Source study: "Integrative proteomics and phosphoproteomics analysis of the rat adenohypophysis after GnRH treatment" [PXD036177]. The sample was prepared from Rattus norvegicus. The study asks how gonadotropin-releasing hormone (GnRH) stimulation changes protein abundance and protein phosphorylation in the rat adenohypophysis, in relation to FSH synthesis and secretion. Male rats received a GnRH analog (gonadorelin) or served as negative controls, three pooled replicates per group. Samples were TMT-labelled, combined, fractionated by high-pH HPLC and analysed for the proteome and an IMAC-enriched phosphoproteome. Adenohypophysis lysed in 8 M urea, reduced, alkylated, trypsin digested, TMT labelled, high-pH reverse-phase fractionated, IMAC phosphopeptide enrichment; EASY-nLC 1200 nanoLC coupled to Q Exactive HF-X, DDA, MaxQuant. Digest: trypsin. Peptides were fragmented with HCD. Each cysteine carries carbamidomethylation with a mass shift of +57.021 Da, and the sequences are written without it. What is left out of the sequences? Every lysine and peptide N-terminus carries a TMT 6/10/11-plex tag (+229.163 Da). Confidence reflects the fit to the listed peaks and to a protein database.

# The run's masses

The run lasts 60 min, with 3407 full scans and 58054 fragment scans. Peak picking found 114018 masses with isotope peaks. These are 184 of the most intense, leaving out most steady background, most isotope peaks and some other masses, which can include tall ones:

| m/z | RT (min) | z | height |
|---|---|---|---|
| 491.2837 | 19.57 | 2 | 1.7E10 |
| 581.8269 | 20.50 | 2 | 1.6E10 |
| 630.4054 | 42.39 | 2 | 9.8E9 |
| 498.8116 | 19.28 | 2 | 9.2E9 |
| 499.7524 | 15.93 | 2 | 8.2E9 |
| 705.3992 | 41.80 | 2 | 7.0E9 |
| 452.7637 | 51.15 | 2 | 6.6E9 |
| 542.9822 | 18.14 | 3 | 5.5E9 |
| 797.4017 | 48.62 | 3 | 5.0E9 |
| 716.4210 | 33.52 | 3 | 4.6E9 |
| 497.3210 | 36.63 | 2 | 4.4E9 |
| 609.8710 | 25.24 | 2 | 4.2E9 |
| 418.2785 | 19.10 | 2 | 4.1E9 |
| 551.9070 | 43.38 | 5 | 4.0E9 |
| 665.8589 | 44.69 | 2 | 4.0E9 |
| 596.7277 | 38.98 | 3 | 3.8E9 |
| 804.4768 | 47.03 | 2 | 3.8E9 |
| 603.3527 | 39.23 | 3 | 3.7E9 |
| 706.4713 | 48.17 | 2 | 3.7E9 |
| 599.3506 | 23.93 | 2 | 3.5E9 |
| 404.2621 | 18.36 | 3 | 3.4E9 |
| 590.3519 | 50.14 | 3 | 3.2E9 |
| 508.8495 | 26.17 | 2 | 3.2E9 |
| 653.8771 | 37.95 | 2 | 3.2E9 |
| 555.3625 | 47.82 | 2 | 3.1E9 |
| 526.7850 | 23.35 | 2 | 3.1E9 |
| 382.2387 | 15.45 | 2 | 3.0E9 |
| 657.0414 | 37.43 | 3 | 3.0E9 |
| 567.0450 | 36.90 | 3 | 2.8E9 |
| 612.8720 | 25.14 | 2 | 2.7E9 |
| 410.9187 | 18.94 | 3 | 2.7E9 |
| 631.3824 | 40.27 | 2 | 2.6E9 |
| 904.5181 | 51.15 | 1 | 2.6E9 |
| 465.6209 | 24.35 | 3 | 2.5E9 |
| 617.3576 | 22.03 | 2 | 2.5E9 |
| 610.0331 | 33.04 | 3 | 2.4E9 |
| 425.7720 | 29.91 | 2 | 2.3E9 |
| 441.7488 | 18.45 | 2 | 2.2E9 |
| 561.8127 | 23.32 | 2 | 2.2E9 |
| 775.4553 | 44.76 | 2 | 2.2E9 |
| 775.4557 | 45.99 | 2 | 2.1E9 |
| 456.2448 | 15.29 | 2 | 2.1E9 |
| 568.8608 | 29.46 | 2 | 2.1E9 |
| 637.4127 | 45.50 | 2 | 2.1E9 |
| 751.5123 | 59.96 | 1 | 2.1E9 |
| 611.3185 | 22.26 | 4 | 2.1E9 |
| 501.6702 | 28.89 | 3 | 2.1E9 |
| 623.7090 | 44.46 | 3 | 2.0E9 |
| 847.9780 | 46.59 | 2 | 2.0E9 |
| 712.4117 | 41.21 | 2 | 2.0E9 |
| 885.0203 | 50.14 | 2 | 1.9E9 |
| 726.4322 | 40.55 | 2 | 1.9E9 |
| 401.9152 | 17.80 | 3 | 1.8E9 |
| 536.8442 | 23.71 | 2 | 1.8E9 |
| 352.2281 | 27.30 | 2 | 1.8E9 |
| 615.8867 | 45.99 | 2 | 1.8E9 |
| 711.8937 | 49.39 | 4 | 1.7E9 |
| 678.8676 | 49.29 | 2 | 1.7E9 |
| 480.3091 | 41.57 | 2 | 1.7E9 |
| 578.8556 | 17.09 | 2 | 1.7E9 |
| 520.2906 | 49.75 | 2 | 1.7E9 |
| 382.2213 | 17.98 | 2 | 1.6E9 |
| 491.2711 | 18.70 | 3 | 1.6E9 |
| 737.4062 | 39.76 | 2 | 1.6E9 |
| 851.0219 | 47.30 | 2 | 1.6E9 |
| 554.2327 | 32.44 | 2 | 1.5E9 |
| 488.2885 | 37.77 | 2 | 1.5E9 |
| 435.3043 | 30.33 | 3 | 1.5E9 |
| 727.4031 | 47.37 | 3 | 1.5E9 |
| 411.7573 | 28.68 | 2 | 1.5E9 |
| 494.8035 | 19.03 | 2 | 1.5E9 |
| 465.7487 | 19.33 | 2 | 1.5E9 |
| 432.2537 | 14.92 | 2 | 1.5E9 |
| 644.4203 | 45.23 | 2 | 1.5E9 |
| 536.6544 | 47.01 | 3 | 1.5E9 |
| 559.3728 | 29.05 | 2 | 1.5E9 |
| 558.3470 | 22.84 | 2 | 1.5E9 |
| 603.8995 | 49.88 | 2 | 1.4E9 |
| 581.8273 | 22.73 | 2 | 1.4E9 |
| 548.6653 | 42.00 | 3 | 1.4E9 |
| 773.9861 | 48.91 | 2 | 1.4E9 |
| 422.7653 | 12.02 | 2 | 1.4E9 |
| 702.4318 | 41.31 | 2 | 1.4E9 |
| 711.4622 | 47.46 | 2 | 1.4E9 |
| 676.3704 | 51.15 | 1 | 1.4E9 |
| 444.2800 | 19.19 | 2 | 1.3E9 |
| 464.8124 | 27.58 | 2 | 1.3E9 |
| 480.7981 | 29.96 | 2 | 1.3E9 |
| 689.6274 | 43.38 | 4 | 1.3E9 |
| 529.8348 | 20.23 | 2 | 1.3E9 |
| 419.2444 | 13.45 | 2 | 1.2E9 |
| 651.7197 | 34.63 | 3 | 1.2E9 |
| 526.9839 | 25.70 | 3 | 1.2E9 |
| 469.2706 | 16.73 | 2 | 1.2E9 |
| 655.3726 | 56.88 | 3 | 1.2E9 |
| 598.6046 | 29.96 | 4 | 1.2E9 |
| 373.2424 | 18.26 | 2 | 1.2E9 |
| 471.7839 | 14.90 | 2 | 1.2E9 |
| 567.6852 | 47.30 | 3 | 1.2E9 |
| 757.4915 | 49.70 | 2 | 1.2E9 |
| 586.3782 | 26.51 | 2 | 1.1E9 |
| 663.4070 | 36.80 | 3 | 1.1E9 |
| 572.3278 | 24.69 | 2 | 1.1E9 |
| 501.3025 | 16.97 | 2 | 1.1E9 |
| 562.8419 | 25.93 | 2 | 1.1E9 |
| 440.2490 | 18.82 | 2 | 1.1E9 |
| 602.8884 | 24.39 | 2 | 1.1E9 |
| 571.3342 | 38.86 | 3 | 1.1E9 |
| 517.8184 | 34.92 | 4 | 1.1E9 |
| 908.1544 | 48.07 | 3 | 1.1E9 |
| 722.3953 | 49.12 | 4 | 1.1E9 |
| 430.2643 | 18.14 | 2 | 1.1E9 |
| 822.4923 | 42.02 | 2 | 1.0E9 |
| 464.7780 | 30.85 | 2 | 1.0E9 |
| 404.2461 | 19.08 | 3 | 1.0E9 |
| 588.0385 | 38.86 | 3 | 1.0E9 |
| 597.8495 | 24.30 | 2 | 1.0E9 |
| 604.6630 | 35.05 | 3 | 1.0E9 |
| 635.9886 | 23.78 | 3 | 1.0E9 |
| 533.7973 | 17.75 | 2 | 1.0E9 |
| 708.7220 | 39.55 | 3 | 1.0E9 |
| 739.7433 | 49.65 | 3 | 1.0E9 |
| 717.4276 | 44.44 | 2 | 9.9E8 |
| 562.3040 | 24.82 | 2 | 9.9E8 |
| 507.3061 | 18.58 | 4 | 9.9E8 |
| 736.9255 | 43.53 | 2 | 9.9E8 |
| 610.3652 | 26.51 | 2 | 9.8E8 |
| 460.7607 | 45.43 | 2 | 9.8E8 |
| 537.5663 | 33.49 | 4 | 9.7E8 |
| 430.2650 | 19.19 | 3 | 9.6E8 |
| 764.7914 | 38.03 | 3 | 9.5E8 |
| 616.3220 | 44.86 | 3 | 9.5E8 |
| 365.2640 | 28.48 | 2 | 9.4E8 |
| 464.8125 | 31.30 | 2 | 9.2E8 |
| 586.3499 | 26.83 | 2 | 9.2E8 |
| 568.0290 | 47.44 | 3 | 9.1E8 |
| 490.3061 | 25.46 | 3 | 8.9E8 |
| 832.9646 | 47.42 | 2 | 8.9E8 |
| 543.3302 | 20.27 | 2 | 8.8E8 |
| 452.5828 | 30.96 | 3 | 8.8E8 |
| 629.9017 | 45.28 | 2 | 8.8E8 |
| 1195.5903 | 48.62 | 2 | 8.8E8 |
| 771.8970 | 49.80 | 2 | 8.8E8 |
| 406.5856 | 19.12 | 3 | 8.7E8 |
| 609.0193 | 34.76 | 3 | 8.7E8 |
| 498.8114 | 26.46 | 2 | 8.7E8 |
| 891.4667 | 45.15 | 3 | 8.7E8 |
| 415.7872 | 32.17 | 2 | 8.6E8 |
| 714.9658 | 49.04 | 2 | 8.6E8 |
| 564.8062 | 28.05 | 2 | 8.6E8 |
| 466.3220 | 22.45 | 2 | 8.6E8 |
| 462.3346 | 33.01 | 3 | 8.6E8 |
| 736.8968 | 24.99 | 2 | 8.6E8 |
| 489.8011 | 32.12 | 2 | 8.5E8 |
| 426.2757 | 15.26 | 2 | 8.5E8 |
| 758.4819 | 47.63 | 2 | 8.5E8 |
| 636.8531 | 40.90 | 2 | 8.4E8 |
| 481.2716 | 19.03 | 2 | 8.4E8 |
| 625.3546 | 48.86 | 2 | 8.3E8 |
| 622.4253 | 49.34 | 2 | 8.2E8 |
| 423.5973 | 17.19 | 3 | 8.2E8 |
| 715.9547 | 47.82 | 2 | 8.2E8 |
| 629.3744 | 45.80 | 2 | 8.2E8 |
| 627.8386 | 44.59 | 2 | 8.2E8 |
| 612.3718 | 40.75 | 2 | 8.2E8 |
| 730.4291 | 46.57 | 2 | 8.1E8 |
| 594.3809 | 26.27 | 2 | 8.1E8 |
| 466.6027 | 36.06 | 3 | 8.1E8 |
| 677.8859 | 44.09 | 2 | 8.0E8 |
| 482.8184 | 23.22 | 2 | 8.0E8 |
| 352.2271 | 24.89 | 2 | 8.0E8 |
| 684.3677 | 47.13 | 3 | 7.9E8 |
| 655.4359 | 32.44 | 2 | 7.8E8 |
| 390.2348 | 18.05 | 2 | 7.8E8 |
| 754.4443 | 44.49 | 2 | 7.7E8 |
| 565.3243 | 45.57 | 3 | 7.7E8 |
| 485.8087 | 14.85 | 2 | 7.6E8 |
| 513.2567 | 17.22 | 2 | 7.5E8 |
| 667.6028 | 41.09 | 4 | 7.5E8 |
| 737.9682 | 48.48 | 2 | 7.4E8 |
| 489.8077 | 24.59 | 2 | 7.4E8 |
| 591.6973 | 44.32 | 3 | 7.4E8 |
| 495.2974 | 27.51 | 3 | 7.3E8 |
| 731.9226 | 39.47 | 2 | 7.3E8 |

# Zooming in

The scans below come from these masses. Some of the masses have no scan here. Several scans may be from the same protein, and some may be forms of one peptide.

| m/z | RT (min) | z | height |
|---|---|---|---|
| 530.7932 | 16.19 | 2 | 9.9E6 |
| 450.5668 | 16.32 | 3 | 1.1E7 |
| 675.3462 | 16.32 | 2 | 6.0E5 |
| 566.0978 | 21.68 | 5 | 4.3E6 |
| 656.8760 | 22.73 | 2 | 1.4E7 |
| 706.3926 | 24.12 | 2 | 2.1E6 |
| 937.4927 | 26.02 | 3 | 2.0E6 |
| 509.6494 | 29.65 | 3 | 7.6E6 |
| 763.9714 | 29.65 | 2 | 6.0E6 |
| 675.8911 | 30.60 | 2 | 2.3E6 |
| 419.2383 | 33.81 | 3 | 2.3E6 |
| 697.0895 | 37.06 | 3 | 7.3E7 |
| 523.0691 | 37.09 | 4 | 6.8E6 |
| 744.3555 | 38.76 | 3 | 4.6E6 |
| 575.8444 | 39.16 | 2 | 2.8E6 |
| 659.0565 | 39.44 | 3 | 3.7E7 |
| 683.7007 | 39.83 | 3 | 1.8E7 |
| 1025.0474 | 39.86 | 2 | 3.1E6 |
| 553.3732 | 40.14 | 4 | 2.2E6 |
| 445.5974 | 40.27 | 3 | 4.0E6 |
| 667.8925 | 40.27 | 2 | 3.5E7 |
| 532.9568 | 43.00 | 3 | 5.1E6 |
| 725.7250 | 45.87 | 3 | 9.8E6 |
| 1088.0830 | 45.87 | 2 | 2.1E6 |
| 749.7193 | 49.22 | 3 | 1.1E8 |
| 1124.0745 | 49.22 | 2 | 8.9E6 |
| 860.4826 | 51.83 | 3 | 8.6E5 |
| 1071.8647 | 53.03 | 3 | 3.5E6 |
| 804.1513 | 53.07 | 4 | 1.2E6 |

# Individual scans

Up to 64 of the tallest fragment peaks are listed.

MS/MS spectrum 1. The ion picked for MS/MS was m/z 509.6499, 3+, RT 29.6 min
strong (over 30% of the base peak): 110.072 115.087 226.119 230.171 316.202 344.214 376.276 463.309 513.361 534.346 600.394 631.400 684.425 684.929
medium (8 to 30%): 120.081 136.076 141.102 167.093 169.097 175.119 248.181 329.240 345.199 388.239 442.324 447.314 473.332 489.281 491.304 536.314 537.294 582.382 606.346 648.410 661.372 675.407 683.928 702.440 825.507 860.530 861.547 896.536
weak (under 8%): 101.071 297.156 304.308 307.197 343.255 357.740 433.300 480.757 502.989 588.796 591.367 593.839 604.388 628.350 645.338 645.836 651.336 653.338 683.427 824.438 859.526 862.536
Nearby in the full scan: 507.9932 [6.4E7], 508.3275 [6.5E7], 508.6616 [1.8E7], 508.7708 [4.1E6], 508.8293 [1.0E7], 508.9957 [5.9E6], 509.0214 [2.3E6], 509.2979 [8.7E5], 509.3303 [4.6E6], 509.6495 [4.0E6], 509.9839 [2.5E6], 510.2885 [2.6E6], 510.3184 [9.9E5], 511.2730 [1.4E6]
Peak assignments: 376.276 y1 +K, 463.309 y2 +S, 534.346 y3 +A, 631.400 y4 +P, 316.202 y4^2, 702.440 y5 +A, 329.240 b1 +V, 442.324 b2 +I, 513.361 b3 +A, 600.394 b4 +S, 825.507 b6 +PQ, 896.536 b7 +A, 307.197 y4-H2O^2, 684.425 y5-H2O, 582.382 b4-H2O, 141.102 int. AP-CO, 169.097 int. AP, 226.119 int. PQ, 297.156 int. PQA, 101.071 Q immonium, 230.171 tag ion
Candidates:
- VIASPQAPASK [0.99]
From: Coiled-coil domain-containing protein 86 (Ccdc86, Q5XIB5)

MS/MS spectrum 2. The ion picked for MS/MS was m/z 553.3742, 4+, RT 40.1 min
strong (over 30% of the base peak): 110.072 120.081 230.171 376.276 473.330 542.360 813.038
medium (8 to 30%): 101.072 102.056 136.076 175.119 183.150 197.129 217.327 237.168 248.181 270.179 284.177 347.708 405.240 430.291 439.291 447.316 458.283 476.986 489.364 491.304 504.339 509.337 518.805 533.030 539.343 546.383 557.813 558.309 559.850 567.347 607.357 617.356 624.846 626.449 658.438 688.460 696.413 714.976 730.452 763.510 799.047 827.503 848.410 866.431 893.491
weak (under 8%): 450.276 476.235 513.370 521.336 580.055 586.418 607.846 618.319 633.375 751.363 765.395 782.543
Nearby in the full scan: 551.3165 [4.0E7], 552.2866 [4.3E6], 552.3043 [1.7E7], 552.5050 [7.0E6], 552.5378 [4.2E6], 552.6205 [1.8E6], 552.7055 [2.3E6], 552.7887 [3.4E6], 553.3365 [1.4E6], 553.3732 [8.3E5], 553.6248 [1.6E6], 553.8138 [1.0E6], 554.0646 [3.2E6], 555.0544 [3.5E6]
Peak assignments: 376.276 y1 +K, 473.330 y2 +P, 237.168 y2^2, 586.418 y3 +I, 782.543 y5 +PV, 658.438 b5^2, 439.291 b5^3, 714.976 b6^2 +L, 476.986 b6^3, 509.337 b7^3 +P, 813.038 b8^2 +V, 542.360 b8^3, 580.055 b9^3 +I, 102.056 E immonium, 230.171 tag ion
Candidates:
- KLKEELPVIPK [0.98]
From: Coiled-coil domain-containing protein 86 (Ccdc86, Q5XIB5)

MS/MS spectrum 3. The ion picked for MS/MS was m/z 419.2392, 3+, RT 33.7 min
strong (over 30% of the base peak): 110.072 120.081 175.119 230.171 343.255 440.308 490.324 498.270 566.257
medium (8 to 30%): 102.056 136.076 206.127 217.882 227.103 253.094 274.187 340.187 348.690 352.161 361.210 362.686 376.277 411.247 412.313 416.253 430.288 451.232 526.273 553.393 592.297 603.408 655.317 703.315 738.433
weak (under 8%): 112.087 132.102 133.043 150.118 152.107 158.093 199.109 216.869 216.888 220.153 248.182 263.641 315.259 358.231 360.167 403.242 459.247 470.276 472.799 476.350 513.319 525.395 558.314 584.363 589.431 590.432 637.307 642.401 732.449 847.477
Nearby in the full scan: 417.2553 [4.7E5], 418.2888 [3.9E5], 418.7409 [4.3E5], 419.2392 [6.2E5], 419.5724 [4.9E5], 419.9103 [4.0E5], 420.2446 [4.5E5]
Peak assignments: 175.119 y1 +R, 451.232 y3 +FE, 566.257 y4 +D, 703.315 y5 +H, 352.161 y5^2, 440.308 b2 +PL, 553.393 b3 +L, 403.242 b5^2 +HD, 158.093 y1-NH3, 412.313 a2, 525.395 a3, 102.056 E immonium, 110.072 H immonium, 112.087 R-NH3 immonium, 120.081 F immonium, 230.171 tag ion
Candidates:
- PLLHDFER [0.98]
From: Ac2-233 (Igtp, Q7TPJ1)

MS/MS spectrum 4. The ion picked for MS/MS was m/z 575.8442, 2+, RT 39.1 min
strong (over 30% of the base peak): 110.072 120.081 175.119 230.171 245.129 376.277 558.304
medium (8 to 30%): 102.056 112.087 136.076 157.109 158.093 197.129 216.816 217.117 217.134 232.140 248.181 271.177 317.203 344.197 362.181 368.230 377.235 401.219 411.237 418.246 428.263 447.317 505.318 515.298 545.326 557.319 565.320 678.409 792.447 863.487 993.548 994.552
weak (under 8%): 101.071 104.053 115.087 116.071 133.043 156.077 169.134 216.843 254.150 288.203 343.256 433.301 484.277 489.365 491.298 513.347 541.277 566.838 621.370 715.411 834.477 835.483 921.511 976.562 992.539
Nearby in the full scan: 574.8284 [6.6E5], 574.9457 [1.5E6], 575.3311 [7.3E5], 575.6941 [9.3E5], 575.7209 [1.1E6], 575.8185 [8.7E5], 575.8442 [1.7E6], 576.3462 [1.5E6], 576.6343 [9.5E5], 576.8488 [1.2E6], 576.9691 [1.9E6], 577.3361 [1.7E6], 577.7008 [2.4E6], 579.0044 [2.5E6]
Peak assignments: 175.119 y1 +R, 288.203 y2 +L, 834.477 y7, 317.203 b1 +S, 418.246 b2 +T, 565.320 b3 +F, 678.409 b4 +I, 792.447 b5 +N, 863.487 b6 +A, 976.562 b7 +L, 157.109 y1-H2O, 158.093 y1-NH3, 271.177 y2-NH3, 566.838 p-H2O^2, 112.087 R-NH3 immonium, 120.081 F immonium, 230.171 tag ion
Candidates:
- STFINALR [0.99]
From: Ac2-233 (Igtp, Q7TPJ1)

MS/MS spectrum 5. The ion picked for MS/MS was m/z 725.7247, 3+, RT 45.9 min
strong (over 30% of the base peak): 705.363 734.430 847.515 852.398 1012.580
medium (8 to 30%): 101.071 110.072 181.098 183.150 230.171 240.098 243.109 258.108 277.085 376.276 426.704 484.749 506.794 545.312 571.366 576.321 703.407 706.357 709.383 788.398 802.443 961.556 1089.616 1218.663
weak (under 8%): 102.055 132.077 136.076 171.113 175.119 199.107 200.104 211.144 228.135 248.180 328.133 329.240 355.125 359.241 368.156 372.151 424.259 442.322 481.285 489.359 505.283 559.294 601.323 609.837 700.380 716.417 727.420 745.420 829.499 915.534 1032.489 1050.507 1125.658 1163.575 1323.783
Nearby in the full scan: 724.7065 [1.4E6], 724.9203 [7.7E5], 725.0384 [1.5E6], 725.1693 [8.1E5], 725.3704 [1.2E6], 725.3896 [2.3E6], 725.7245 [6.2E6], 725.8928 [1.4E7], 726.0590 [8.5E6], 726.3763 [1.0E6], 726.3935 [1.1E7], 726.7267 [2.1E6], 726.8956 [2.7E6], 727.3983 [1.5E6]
Peak assignments: 175.119 y1 +R, 359.241 y3 +AI, 745.420 y7, 802.443 y8 +G, 915.534 y9 +L, 1012.580 y10 +P, 506.794 y10^2, 1125.658 y11 +I, 505.283 b3 +TSS, 576.321 b4 +A, 705.363 b5 +E, 852.398 b6 +M[Oxidation], 1050.507 b8 +PT, 1163.575 b9 +I, 788.398 b6-CH4SO, 1032.489 b8-H2O, 102.055 E immonium, 230.171 tag ion
Candidates:
- TSSAEM[Oxidation]PTIPLGSAVEAIR [0.99]
From: MICOS complex subunit Mic60 (Immt, Q3KR86)

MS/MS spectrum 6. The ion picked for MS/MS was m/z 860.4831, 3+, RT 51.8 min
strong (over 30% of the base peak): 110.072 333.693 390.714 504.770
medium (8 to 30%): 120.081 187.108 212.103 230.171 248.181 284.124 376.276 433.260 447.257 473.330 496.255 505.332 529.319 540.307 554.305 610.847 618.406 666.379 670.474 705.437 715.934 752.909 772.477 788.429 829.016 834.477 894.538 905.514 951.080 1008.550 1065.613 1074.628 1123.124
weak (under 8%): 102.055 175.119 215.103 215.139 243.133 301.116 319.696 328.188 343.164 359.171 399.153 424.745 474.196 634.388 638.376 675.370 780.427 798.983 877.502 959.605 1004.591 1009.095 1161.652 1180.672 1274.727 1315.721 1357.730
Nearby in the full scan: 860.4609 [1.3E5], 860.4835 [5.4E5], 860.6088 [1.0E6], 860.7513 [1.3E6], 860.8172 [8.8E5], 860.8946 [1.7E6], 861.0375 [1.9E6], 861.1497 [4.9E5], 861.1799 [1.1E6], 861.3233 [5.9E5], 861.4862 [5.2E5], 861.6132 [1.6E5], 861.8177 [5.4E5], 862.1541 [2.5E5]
Peak assignments: 376.276 y1 +K, 618.406 y3 +LE, 705.437 y4 +S, 834.477 y5 +E, 905.514 y6 +A, 1004.591 y7 +V, 670.474 b4, 959.605 b7 +STT, 1074.628 b8 +D, 1357.730 b11 +PAD, 102.055 E immonium, 120.081 F immonium, 230.171 tag ion
Candidates:
- TILLSTTDPADFAVAESLEK [0.99]
From: Afadin (Afdn, O35889)

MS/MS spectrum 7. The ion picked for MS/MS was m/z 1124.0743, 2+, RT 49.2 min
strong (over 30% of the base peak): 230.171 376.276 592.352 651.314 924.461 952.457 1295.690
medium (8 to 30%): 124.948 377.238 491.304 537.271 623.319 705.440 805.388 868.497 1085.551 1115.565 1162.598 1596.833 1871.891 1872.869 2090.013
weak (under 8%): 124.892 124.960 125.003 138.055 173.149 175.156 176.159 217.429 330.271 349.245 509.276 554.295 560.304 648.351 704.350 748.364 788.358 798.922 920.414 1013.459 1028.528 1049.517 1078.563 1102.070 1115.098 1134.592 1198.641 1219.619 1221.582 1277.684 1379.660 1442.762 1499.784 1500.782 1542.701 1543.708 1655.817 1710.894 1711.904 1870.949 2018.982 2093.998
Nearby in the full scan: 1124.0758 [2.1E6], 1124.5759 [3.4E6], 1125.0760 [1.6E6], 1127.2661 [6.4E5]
Peak assignments: 376.276 y1 +K, 491.304 y2 +D, 592.352 y3 +T, 705.440 y4 +I, 868.497 y5 +Y, 1028.528 y6 +C, 1085.551 y7 +G, 1198.641 y8 +I, 1295.690 y9 +P, 648.351 y9^2, 1442.762 y10 +F, 1499.784 y11 +G, 1596.833 y12 +P, 798.922 y12^2, 1710.894 y13 +N, 377.238 b1 +F, 537.271 b2 +C, 651.314 b3 +N, 748.364 b4 +P, 805.388 b5 +G, 952.457 b6 +F, 1049.517 b7 +P, 1162.598 b8 +I, 1219.619 b9 +G, 1379.660 b10 +C, 1542.701 b11 +Y, 1655.817 b12 +I, 1871.891 b14 +TD, 1277.684 y9-H2O, 788.358 b5-NH3, 349.245 a1, 509.276 a2, 623.319 a3, 924.461 a6, 1115.565 p-NH3^2, 704.350 int. PIGCYI, 230.171 tag ion, 1500.782 y11+i, 1543.708 b11+i, 1711.904 y13+i
Candidates:
- FCNPGFPIGCYITDK [0.99]
From: Transmembrane 9 superfamily member 2 (Tm9sf2, Q66HG5)

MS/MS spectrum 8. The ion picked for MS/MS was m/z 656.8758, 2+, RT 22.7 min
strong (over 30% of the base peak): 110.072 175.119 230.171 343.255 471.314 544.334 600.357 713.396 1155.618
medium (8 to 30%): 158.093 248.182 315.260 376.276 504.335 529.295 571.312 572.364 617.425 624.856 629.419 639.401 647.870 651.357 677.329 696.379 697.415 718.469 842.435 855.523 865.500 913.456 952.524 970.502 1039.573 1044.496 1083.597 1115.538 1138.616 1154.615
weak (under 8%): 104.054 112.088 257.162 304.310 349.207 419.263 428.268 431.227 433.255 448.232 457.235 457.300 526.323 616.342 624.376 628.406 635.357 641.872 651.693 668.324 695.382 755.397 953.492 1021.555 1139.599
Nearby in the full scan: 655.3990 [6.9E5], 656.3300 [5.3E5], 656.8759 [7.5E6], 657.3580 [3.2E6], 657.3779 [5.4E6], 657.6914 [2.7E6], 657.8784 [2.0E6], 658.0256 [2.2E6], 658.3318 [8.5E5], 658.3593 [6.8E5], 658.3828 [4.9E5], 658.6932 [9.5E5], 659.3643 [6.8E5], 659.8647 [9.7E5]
Peak assignments: 175.119 y1 +R, 616.342 y6, 713.396 y7 +P, 842.435 y8 +E, 970.502 y9 +Q, 343.255 b1 +L, 471.314 b2 +Q, 600.357 b3 +E, 697.415 b4 +P, 865.500 b6 +PA, 952.524 b7 +S, 1039.573 b8 +S, 158.093 y1-NH3, 257.162 y2-NH3, 431.227 y4-NH3, 695.382 y7-H2O, 1021.555 b8-H2O, 315.260 a1, 572.364 a3, 647.870 p-H2O^2, 112.088 R-NH3 immonium, 230.171 tag ion
Candidates:
- LQEPPASSVR [0.99]
From: Cleavage and polyadenylation specificity factor subunit 1 (Cpsf1_predicted, A6HSB1)

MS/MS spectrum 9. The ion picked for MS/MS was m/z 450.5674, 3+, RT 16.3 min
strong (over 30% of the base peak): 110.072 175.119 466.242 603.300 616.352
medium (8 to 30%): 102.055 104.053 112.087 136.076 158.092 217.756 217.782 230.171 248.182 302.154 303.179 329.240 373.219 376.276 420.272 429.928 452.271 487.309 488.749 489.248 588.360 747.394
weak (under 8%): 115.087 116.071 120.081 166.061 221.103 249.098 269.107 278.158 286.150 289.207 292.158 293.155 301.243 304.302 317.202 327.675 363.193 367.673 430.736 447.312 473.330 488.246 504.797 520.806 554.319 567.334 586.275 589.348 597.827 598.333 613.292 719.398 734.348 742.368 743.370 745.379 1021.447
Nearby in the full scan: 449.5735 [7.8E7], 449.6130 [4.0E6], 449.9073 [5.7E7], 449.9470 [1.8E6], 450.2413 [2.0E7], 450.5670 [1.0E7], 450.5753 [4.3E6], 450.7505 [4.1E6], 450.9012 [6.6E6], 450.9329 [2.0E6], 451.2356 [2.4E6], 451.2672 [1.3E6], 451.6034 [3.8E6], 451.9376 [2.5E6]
Peak assignments: 175.119 y1 +R, 303.179 y2 +Q, 466.242 y3 +Y, 603.300 y4 +H, 302.154 y4^2, 734.348 y5 +M, 367.673 y5^2, 1021.447 y8 +TGE, 329.240 b1 +V, 487.309 b3 +TG, 616.352 b4 +E, 747.394 b5 +M, 158.092 y1-NH3, 286.150 y2-NH3, 586.275 y4-NH3, 301.243 a1, 588.360 a4, 719.398 a5, 269.107 int. MH, 102.055 E immonium, 104.053 M immonium, 110.072 H immonium, 112.087 R-NH3 immonium, 136.076 Y immonium, 230.171 tag ion
Candidates:
- VTGEMHYQR [0.99]
From: N-acylglucosamine 2-epimerase (Renbp, P51607)

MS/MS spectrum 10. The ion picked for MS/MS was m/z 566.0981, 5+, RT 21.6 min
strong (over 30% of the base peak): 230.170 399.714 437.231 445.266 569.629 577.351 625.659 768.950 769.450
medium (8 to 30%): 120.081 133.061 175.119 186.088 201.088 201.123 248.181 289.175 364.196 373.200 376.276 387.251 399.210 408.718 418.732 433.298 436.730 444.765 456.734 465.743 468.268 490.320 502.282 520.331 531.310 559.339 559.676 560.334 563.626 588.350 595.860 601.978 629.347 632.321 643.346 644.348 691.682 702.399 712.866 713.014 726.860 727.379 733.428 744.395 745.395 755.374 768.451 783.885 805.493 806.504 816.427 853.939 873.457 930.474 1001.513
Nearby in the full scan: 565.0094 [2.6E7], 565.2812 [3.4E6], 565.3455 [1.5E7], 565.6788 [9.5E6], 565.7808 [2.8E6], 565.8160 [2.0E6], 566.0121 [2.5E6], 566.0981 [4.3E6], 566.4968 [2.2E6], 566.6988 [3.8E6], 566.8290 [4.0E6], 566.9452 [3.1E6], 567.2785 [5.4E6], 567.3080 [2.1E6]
Peak assignments: 376.276 y1 +K, 490.320 y2 +N, 577.351 y3 +S, 595.860 b6^2, 853.939 b11^2, 569.629 b11^3, 601.978 b12^3 +P, 625.659 b13^3 +A, 713.014 b15^3 +M[Oxidation]D, 559.339 y3-H2O, 816.427 b10-H2O^2, 230.170 tag ion
Candidates:
- HTHIDKPDCSGPAM[Oxidation]DISNK [0.99]
From: Transmembrane 9 superfamily member 2 (Tm9sf2, Q66HG5)

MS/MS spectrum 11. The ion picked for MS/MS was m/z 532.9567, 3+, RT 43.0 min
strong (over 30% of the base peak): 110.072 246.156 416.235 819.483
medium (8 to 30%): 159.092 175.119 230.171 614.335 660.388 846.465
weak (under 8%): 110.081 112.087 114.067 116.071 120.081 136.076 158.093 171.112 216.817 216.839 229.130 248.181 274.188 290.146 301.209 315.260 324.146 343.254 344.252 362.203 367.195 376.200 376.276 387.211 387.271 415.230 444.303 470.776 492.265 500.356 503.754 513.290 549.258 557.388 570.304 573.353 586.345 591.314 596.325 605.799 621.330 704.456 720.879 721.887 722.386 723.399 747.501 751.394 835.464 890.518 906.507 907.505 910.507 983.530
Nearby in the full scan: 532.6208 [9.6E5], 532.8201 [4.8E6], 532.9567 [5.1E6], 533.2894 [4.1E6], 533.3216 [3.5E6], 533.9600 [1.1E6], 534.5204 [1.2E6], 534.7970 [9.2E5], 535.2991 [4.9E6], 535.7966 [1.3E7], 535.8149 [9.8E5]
Peak assignments: 175.119 y1 +R, 274.188 y2 +V, 387.271 y3 +L, 500.356 y4 +L, 660.388 y5 +C, 846.465 y6 +W, 983.530 y7 +H, 492.265 y7^2, 591.314 y9^2 +PT, 301.209 b1 +A, 416.235 b2 +D, 513.290 b3 +P, 614.335 b4 +T, 751.394 b5 +H, 376.200 b5^2, 549.258 b7^2 +WC, 605.799 b8^2 +L, 158.093 y1-NH3, 415.230 y6-NH3^2, 596.325 b4-H2O, 367.195 b5-H2O^2, 586.345 a4, 723.399 a5, 324.146 int. HW, 110.072 H immonium, 112.087 R-NH3 immonium, 159.092 W immonium, 230.171 tag ion
Candidates:
- ADPTHWCLLVR [0.99]
From: Cleavage and polyadenylation specificity factor subunit 1 (Cpsf1_predicted, A6HSB1)
Probable co-eluting peptide: LTIFDAR (2+), giving 246.156 y2, 444.303 b2, 557.388 b3, 704.456 b4, 722.386 y6, 819.483 b5, 890.518 b6

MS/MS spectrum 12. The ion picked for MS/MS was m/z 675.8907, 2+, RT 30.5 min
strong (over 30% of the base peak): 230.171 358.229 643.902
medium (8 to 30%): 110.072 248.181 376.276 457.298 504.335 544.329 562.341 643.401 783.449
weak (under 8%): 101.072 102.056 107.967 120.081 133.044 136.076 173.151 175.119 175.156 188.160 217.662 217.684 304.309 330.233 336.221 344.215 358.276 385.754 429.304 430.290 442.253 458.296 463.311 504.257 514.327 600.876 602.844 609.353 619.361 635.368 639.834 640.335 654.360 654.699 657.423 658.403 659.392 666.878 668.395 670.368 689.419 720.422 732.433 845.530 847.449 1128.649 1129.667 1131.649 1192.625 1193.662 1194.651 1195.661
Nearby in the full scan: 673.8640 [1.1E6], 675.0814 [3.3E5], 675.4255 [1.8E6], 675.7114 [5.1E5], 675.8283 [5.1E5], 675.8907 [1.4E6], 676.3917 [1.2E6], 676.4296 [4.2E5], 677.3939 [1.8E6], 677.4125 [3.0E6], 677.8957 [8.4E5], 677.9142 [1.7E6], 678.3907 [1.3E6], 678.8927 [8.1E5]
Peak assignments: 376.276 y1 +K, 504.335 y2 +Q, 619.361 y3 +D, 845.530 y5 +LL, 847.449 b5, 442.253 b2-CH4SO, 783.449 b5-CH4SO, 666.878 p-H2O^2, 101.072 Q immonium, 102.056 E immonium, 230.171 tag ion
Candidates:
- M[Oxidation]ELLDQK [0.85]
- LM[Oxidation]EIDQK [0.05]
From: PRKCA-binding protein (Pick1, Q9EP80)

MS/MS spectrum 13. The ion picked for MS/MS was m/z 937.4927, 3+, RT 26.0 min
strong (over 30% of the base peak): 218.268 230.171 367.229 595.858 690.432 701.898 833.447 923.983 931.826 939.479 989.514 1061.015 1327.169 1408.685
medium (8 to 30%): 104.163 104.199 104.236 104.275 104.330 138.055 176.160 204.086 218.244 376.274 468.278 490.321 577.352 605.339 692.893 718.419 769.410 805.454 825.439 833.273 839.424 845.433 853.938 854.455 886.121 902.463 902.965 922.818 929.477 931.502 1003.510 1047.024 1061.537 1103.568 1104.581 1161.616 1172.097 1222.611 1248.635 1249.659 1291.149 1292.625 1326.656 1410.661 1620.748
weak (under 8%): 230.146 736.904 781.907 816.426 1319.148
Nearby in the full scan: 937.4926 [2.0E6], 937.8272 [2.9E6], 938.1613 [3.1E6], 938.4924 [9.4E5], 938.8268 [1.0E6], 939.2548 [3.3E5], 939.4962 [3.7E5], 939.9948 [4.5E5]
Relative to scan 10, the neutral mass is about 16.00 Da lighter. Shared peaks include that scan's b6^2, b11^2, y1, y2 and y3.
Peak assignments: 376.274 y1 +K, 490.321 y2 +N, 577.352 y3 +S, 690.432 y4 +I, 805.454 y5 +D, 1104.581 y8 +PAM, 1161.616 y9 +G, 1248.635 y10 +S, 1408.685 y11 +C, 1620.748 y13 +PD, 989.514 y14^2 +K, 1047.024 y15^2 +D, 1103.568 y16^2 +I, 1172.097 y17^2 +H, 1222.611 y18^2 +T, 367.229 b1 +H, 468.278 b2 +T, 605.339 b3 +H, 718.419 b4 +I, 833.447 b5 +D, 595.858 b6^2 +K, 701.898 b8^2 +PD, 781.907 b9^2 +C, 825.439 b10^2 +S, 853.938 b11^2 +G, 902.463 b12^2 +P, 1003.510 b14^2 +AM, 1061.015 b15^2 +D, 692.893 b8-H2O^2, 816.426 b10-H2O^2, 845.433 b11-NH3^2, 929.477 b13-NH3^2, 931.502 p-H2O^3, 931.826 p-NH3^3, 230.171 tag ion, 902.965 b12^2+i
Candidates:
- HTHIDKPDCSGPAMDISNK [0.99]
From: Transmembrane 9 superfamily member 2 (Tm9sf2, Q66HG5)

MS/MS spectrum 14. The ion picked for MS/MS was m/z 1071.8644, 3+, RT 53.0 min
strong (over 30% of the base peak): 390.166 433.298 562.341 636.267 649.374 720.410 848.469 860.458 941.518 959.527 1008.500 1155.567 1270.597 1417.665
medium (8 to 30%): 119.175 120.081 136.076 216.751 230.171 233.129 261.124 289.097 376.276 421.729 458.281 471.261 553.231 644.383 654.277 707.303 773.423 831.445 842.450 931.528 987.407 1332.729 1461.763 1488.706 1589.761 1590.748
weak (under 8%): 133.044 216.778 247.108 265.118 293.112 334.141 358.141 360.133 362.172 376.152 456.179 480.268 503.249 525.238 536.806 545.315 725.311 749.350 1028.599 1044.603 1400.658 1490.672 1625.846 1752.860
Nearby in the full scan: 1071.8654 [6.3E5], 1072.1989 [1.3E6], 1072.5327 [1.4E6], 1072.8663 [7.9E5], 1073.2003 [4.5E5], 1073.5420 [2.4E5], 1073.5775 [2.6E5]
Peak assignments: 376.276 y1 +K, 433.298 y2 +G, 562.341 y3 +E, 649.374 y4 +S, 720.410 y5 +A, 848.469 y6 +Q, 1008.500 y7 +C, 1155.567 y8 +F, 1270.597 y9 +D, 1417.665 y10 +F, 1488.706 y11 +A, 1589.761 y12 +T, 458.281 b2 +LD, 545.315 b3 +S, 644.383 b4 +V, 773.423 b5 +E, 860.458 b6 +S, 959.527 b7 +V, 1332.729 b10 +LPY, 1461.763 b11 +E, 831.445 y6-NH3, 842.450 b6-H2O, 941.518 b7-H2O, 931.528 a7, 233.129 int. PY-CO, 247.108 int. YT-H2O, 261.124 int. PY, 265.118 int. YT, 289.097 int. CQ, 293.112 int. YE, 334.141 int. AFD, 360.133 int. CQA, 390.166 int. PYE, 456.179 int. YEY, 503.249 int. LPYE, 553.231 int. PYEY, 654.277 int. PYEYT, 725.311 int. PYEYTA, 120.081 F immonium, 133.044 C(cam) immonium, 136.076 Y immonium, 230.171 tag ion
Candidates:
- LDSVESVLPYEYTAFDFCQASEGK [0.99]
From: Transmembrane 9 superfamily member 2 (Tm9sf2, Q66HG5)

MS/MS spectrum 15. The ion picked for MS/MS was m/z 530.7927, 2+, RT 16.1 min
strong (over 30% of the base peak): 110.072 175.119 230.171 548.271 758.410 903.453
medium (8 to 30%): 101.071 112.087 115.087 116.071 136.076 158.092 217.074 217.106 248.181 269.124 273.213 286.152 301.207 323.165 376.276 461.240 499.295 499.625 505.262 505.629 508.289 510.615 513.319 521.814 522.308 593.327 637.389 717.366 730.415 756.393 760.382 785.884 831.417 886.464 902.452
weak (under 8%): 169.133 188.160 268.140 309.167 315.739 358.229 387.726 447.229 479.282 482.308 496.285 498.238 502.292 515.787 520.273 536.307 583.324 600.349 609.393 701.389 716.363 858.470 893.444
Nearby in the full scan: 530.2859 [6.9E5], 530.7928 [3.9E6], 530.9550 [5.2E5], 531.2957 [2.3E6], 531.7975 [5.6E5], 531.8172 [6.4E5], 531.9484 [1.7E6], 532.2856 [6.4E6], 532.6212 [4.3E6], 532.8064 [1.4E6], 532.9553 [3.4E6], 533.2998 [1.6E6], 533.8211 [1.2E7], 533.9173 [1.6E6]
Peak assignments: 175.119 y1 +R, 513.319 y4 +PLQ, 600.349 y5 +S, 760.382 y6 +C, 301.207 b1 +A, 461.240 b2 +C, 548.271 b3 +S, 758.410 b5 +PL, 886.464 b6 +Q, 158.092 y1-NH3, 286.152 y2-NH3, 496.285 y4-NH3, 583.324 y5-NH3, 273.213 a1, 520.273 a3, 730.415 a5, 858.470 a6, 101.071 Q immonium, 112.087 R-NH3 immonium, 230.171 tag ion
Candidates:
- ACSPLQR [0.98]
From: Dihydropyrimidine dehydrogenase [NADP(+)] (Dpyd, A0A0G2K355)

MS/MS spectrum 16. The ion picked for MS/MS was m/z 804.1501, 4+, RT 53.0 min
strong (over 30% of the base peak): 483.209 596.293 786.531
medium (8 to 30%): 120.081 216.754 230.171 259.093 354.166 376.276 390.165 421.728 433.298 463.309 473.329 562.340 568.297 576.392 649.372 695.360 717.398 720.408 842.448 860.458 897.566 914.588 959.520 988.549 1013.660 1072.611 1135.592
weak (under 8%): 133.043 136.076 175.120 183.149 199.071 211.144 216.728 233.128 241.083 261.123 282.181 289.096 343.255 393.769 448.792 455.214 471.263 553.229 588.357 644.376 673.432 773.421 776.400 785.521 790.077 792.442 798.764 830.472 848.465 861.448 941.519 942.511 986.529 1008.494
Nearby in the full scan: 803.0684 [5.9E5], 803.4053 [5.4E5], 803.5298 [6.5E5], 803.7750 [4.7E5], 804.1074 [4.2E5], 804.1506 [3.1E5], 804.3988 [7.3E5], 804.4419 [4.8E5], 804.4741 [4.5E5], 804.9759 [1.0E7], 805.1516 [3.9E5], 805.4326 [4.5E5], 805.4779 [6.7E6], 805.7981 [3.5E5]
Same neutral mass as scan 14, at another charge and at about the same time. Shared peaks include that scan's b7, y1, y2, y3, y4, y5, y6 and y7.
Peak assignments: 376.276 y1 +K, 433.298 y2 +G, 562.340 y3 +E, 649.372 y4 +S, 720.408 y5 +A, 848.465 y6 +Q, 1008.494 y7 +C, 343.255 b1 +L, 644.376 b4 +DSV, 773.421 b5 +E, 860.458 b6 +S, 959.520 b7 +V, 1072.611 b8 +L, 842.448 b6-H2O, 941.519 b7-H2O, 390.165 int. PYE, 553.229 int. PYEY, 120.081 F immonium, 133.043 C(cam) immonium, 136.076 Y immonium, 230.171 tag ion
Candidates:
- LDSVESVLPYEYTAFDFCQASEGK [0.99]
From: Transmembrane 9 superfamily member 2 (Tm9sf2, Q66HG5)

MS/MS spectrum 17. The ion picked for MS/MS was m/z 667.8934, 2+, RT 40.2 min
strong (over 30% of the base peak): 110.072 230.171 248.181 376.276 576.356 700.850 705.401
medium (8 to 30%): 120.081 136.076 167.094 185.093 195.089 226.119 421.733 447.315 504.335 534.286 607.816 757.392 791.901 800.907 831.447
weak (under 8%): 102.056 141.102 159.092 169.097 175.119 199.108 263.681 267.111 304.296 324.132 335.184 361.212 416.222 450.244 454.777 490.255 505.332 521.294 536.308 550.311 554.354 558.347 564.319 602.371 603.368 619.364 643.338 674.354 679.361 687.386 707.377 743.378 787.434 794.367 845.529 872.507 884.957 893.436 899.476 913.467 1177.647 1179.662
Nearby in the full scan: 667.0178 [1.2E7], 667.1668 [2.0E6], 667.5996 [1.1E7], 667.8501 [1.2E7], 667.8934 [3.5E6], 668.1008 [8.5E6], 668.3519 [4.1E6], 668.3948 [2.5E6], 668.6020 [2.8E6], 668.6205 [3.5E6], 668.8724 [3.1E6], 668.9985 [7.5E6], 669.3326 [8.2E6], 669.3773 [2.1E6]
Compared with scan 12, the neutral mass is about 15.99 Da lighter. Shared peaks include scan 12's y1, y2, y3 and y5. Moved by the same mass: scan 12's b5 to 831.447.
Peak assignments: 376.276 y1 +K, 504.335 y2 +Q, 619.364 y3 +D, 845.529 y5 +LL, 361.212 b1 +M, 490.255 b2 +E, 831.447 b5 +LLD, 102.056 E immonium, 230.171 tag ion
Candidates:
- MELLDQK [0.90]
From: PRKCA-binding protein (Pick1, Q9EP80)

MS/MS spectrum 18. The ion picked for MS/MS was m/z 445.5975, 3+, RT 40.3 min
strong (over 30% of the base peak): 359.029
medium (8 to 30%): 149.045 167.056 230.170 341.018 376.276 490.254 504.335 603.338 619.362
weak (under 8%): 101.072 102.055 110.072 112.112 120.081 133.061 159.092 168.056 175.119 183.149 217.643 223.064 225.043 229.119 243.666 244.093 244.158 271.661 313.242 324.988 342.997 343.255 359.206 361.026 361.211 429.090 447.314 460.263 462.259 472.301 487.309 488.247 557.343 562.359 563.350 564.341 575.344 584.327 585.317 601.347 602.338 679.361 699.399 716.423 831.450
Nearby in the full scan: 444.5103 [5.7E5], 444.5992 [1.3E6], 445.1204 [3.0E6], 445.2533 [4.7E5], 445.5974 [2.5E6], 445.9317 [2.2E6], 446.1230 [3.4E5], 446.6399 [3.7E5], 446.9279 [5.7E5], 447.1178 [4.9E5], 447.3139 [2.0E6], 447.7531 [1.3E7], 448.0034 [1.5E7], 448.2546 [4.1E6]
Same neutral mass as scan 17, in a different charge state and at about the same time. The peaks in common include scan 17's b1, b2, b5, y1, y2 and y3.
Peak assignments: 376.276 y1 +K, 504.335 y2 +Q, 619.362 y3 +D, 361.211 b1 +M, 490.254 b2 +E, 603.338 b3 +L, 716.423 b4 +L, 831.450 b5 +D, 487.309 y2-NH3, 244.158 y2-NH3^2, 601.347 y3-H2O, 602.338 y3-NH3, 462.259 a2, 575.344 a3, 101.072 Q immonium, 102.055 E immonium, 230.170 tag ion
Candidates:
- MELLDQK [0.98]
From: PRKCA-binding protein (Pick1, Q9EP80)

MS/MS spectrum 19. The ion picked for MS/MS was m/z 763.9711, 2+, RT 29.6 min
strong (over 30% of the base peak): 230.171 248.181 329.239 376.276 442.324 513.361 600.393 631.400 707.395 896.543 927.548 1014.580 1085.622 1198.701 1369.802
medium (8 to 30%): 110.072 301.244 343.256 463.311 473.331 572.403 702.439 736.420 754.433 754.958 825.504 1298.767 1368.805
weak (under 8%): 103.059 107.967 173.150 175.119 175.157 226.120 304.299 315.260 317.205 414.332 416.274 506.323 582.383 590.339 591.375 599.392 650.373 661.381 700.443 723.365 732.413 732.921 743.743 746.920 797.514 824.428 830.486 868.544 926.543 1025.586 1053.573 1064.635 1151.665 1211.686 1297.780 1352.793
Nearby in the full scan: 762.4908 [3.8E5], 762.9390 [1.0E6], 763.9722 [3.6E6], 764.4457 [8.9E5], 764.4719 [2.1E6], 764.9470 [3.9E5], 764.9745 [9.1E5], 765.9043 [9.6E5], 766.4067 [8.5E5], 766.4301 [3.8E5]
The same neutral mass as scan 1, in a different charge state and at about the same time. Recurring here: scan 1's b3, b4, b6, b7, y1, y2, y4 and y5.
Peak assignments: 376.276 y1 +K, 463.311 y2 +S, 631.400 y4 +PA, 702.439 y5 +A, 927.548 y7 +PQ, 1014.580 y8 +S, 1085.622 y9 +A, 1198.701 y10 +I, 329.239 b1 +V, 442.324 b2 +I, 513.361 b3 +A, 600.393 b4 +S, 825.504 b6 +PQ, 896.543 b7 +A, 1064.635 b9 +PA, 1151.665 b10 +S, 582.383 b4-H2O, 301.244 a1, 414.332 a2, 797.514 a6, 868.544 a7, 226.120 int. PQ, 230.171 tag ion
Candidates:
- VIASPQAPASK [0.99]
From: Coiled-coil domain-containing protein 86 (Ccdc86, Q5XIB5)

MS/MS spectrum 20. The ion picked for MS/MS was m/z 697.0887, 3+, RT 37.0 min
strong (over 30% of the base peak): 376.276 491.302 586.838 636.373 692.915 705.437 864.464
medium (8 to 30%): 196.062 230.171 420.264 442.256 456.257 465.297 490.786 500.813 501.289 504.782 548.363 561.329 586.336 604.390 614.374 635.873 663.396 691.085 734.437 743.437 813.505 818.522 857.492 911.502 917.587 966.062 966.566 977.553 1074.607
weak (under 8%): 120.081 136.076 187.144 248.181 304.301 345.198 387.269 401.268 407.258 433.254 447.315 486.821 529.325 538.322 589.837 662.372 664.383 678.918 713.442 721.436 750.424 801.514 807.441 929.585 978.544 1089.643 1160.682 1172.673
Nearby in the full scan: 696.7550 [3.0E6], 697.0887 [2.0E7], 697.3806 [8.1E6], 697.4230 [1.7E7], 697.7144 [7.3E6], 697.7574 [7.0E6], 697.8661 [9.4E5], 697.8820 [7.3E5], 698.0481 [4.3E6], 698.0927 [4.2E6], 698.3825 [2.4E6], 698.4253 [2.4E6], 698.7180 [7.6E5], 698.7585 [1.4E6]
Peak assignments: 376.276 y1 +K, 491.302 y2 +D, 604.390 y3 +I, 705.437 y4 +T, 818.522 y5 +I, 917.587 y6 +V, 1089.643 y8 +GD, 1160.682 y9 +A, 345.198 b1 +D, 801.514 b3 +KV, 401.268 b3^2, 929.585 b4 +Q, 465.297 b4^2, 500.813 b5^2 +A, 529.325 b6^2 +G, 1172.673 b7 +D, 586.838 b7^2, 636.373 b8^2 +V, 692.915 b9^2 +I, 743.437 b10^2 +T, 857.492 b12^2 +ID, 635.873 y10-H2O^2, 734.437 b10-H2O^2, 691.085 p-H2O^3, 230.171 tag ion
Candidates:
- DKVQAGDVITIDK [0.99]
From: RuvB-like helicase (Ruvbl2, Q4QQS4)

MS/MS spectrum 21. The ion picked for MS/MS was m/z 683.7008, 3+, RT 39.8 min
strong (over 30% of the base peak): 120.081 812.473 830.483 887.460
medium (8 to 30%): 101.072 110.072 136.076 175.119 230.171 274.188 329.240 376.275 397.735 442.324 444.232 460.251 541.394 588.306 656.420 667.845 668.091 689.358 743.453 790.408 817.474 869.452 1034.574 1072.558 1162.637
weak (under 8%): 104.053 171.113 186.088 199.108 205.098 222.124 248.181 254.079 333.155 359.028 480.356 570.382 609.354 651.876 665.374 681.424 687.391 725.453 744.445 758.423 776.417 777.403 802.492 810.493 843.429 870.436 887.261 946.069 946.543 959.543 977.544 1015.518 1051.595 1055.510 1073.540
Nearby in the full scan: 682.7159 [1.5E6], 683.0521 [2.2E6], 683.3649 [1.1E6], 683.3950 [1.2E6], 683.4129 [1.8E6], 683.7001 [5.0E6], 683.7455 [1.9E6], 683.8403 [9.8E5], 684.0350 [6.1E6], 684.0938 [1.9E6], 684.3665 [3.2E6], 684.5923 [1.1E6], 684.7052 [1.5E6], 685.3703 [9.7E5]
Peak assignments: 175.119 y1 +R, 274.188 y2 +V, 460.251 y4 +GE, 588.306 y5 +Q, 689.358 y6 +T, 790.408 y7 +T, 887.460 y8 +P, 444.232 y8^2, 1015.518 y9 +Q, 329.240 b1 +V, 442.324 b2 +L, 541.394 b3 +V, 656.420 b4 +D, 743.453 b5 +S, 830.483 b6 +S, 977.544 b7 +F, 1034.574 b8 +G, 1162.637 b9 +Q, 869.452 y8-H2O, 870.436 y8-NH3, 1055.510 y10-NH3, 812.473 b6-H2O, 959.543 b7-H2O, 802.492 a6, 171.113 int. PT-CO, 186.088 int. GQ, 199.108 int. PT, 205.098 int. FG, 333.155 int. FGQ, 101.072 Q immonium, 120.081 F immonium, 230.171 tag ion
Candidates:
- VLVDSSFGQPTTQGEVR [0.99]
From: Cleavage and polyadenylation specificity factor subunit 1 (Cpsf1_predicted, A6HSB1)

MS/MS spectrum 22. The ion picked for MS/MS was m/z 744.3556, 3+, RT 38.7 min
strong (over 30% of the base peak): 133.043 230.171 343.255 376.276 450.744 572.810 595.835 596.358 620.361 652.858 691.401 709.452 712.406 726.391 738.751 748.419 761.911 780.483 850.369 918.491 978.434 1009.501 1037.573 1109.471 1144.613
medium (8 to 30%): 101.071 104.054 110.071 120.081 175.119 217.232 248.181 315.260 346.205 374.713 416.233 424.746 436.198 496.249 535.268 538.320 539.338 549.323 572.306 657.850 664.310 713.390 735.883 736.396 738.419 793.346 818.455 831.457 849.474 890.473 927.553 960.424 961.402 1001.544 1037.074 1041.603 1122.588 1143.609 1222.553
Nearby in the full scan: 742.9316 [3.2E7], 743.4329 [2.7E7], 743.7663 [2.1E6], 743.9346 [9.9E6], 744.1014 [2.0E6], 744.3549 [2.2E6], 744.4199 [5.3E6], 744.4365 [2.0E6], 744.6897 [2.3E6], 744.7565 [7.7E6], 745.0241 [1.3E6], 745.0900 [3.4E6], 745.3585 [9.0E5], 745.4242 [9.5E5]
Peak assignments: 175.119 y1 +R, 436.198 y3 +TC, 535.268 y4 +V, 664.310 y5 +E, 793.346 y6 +E, 850.369 y7 +G, 978.434 y8 +Q, 1109.471 y9 +M, 1222.553 y10 +L, 549.323 b3 +GYV, 620.361 b4 +A, 691.401 b5 +A, 748.419 b6 +G, 849.474 b7 +T, 1009.501 b8 +C, 1122.588 b9 +L, 960.424 y8-H2O, 961.402 y8-NH3, 831.457 b7-H2O, 101.071 Q immonium, 104.054 M immonium, 133.043 C(cam) immonium, 230.171 tag ion
Candidates:
- GYVAAGTCLMQGEEVTCR [0.99]
From: Cleavage and polyadenylation specificity factor subunit 1 (Cpsf1_predicted, A6HSB1)

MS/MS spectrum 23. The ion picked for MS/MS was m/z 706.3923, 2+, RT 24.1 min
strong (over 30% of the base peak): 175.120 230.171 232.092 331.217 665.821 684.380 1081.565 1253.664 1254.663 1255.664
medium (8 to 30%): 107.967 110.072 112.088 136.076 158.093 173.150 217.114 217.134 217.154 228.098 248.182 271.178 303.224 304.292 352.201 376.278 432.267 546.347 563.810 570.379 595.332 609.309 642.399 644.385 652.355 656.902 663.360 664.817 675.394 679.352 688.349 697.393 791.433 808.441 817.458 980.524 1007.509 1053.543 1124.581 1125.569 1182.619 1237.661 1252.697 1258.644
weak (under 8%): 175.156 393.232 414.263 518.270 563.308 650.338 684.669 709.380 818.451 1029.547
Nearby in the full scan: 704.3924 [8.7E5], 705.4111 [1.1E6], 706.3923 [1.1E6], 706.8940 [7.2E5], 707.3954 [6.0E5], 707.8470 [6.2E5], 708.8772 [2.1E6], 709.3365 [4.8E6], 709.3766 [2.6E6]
Peak assignments: 175.120 y1 +R, 817.458 y9, 980.524 y10 +Y, 1081.565 y11 +T, 331.217 b1 +T, 432.267 b2 +T, 595.332 b3 +Y, 652.355 b4 +G, 709.380 b5 +G, 808.441 b6 +V, 1053.543 b9 +SGT, 1124.581 b10 +A, 1237.661 b11 +I, 158.093 y1-NH3, 271.178 y2-NH3, 414.263 b2-H2O, 303.224 a1, 697.393 p-H2O^2, 112.088 R-NH3 immonium, 136.076 Y immonium, 230.171 tag ion
Candidates:
- TTYGGVSGTAIR [0.99]
From: Dihydropyrimidine dehydrogenase [NADP(+)] (Dpyd, A0A0G2K355)

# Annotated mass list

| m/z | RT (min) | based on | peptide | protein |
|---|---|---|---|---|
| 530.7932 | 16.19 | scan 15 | ACSPLQR | Dpyd |
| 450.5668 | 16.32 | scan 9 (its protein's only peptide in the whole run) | VTGEMHYQR | Renbp (rests on one peptide) |
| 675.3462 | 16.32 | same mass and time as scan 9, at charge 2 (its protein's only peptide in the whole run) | VTGEMHYQR | Renbp (rests on one peptide) |
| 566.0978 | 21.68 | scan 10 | HTHIDKPDCSGPAM[Oxidation]DISNK | Tm9sf2 |
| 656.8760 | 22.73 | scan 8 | LQEPPASSVR | Cleavage and polyadenylation specificity factor subunit 1 (A6HSB1) |
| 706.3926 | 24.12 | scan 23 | TTYGGVSGTAIR | Dpyd |
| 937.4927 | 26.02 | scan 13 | HTHIDKPDCSGPAMDISNK | Tm9sf2 |
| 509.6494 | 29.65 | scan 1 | VIASPQAPASK | Ccdc86 |
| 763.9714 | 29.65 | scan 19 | VIASPQAPASK | Ccdc86 |
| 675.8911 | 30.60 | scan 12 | M[Oxidation]ELLDQK | Pick1 |
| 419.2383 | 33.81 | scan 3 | PLLHDFER | Igtp |
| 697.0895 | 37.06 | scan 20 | DKVQAGDVITIDK | Ruvbl2 |
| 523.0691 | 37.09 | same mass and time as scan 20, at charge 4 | DKVQAGDVITIDK | Ruvbl2 |
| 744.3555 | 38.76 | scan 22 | GYVAAGTCLMQGEEVTCR | Cleavage and polyadenylation specificity factor subunit 1 (A6HSB1) |
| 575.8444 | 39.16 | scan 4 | STFINALR | Igtp |
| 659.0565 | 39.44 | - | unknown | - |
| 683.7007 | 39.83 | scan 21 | VLVDSSFGQPTTQGEVR | Cleavage and polyadenylation specificity factor subunit 1 (A6HSB1) |
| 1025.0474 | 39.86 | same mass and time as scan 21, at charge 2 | VLVDSSFGQPTTQGEVR | Cleavage and polyadenylation specificity factor subunit 1 (A6HSB1) |
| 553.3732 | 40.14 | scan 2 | KLKEELPVIPK | Ccdc86 |
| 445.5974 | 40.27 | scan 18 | MELLDQK | Pick1 |
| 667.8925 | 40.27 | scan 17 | MELLDQK | Pick1 |
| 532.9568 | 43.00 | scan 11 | ADPTHWCLLVR | Cleavage and polyadenylation specificity factor subunit 1 (A6HSB1) |
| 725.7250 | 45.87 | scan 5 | TSSAEM[Oxidation]PTIPLGSAVEAIR | Immt |
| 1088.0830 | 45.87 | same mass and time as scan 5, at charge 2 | TSSAEM[Oxidation]PTIPLGSAVEAIR | Immt |
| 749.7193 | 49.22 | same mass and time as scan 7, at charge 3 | FCNPGFPIGCYITDK | Tm9sf2 |
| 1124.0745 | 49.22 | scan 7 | FCNPGFPIGCYITDK | Tm9sf2 |
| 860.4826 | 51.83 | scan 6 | TILLSTTDPADFAVAESLEK | Afdn |
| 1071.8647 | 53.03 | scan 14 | LDSVESVLPYEYTAFDFCQASEGK | Tm9sf2 |
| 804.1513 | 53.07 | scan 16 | LDSVESVLPYEYTAFDFCQASEGK | Tm9sf2 |

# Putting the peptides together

- Scans 1, 2 and 19: 2 peptides of Coiled-coil domain-containing protein 86 (Ccdc86, Q5XIB5). These scans cover residues 197-218 of its 341 residues.
- Scans 3 and 4: 2 peptides of Ac2-233 (Igtp, Q7TPJ1). These scans cover residues 190-197 and 1286-1293 of its 1431 residues.
- Scans 7, 10, 13, 14 and 16: 3 peptides of Transmembrane 9 superfamily member 2 (Tm9sf2, Q66HG5). These scans cover residues 67-90, 173-187 and 242-260 of its 663 residues.
- Scans 8, 11, 21 and 22: 4 peptides of Cleavage and polyadenylation specificity factor subunit 1 (Cpsf1_predicted, A6HSB1). These scans cover residues 400-409, 773-783, 811-827 and 1113-1130 of its 1386 residues.
- Scans 15 and 23: 2 peptides of Dihydropyrimidine dehydrogenase [NADP(+)] (Dpyd, A0A0G2K355). These scans cover residues 760-771 and 903-909 of its 1025 residues.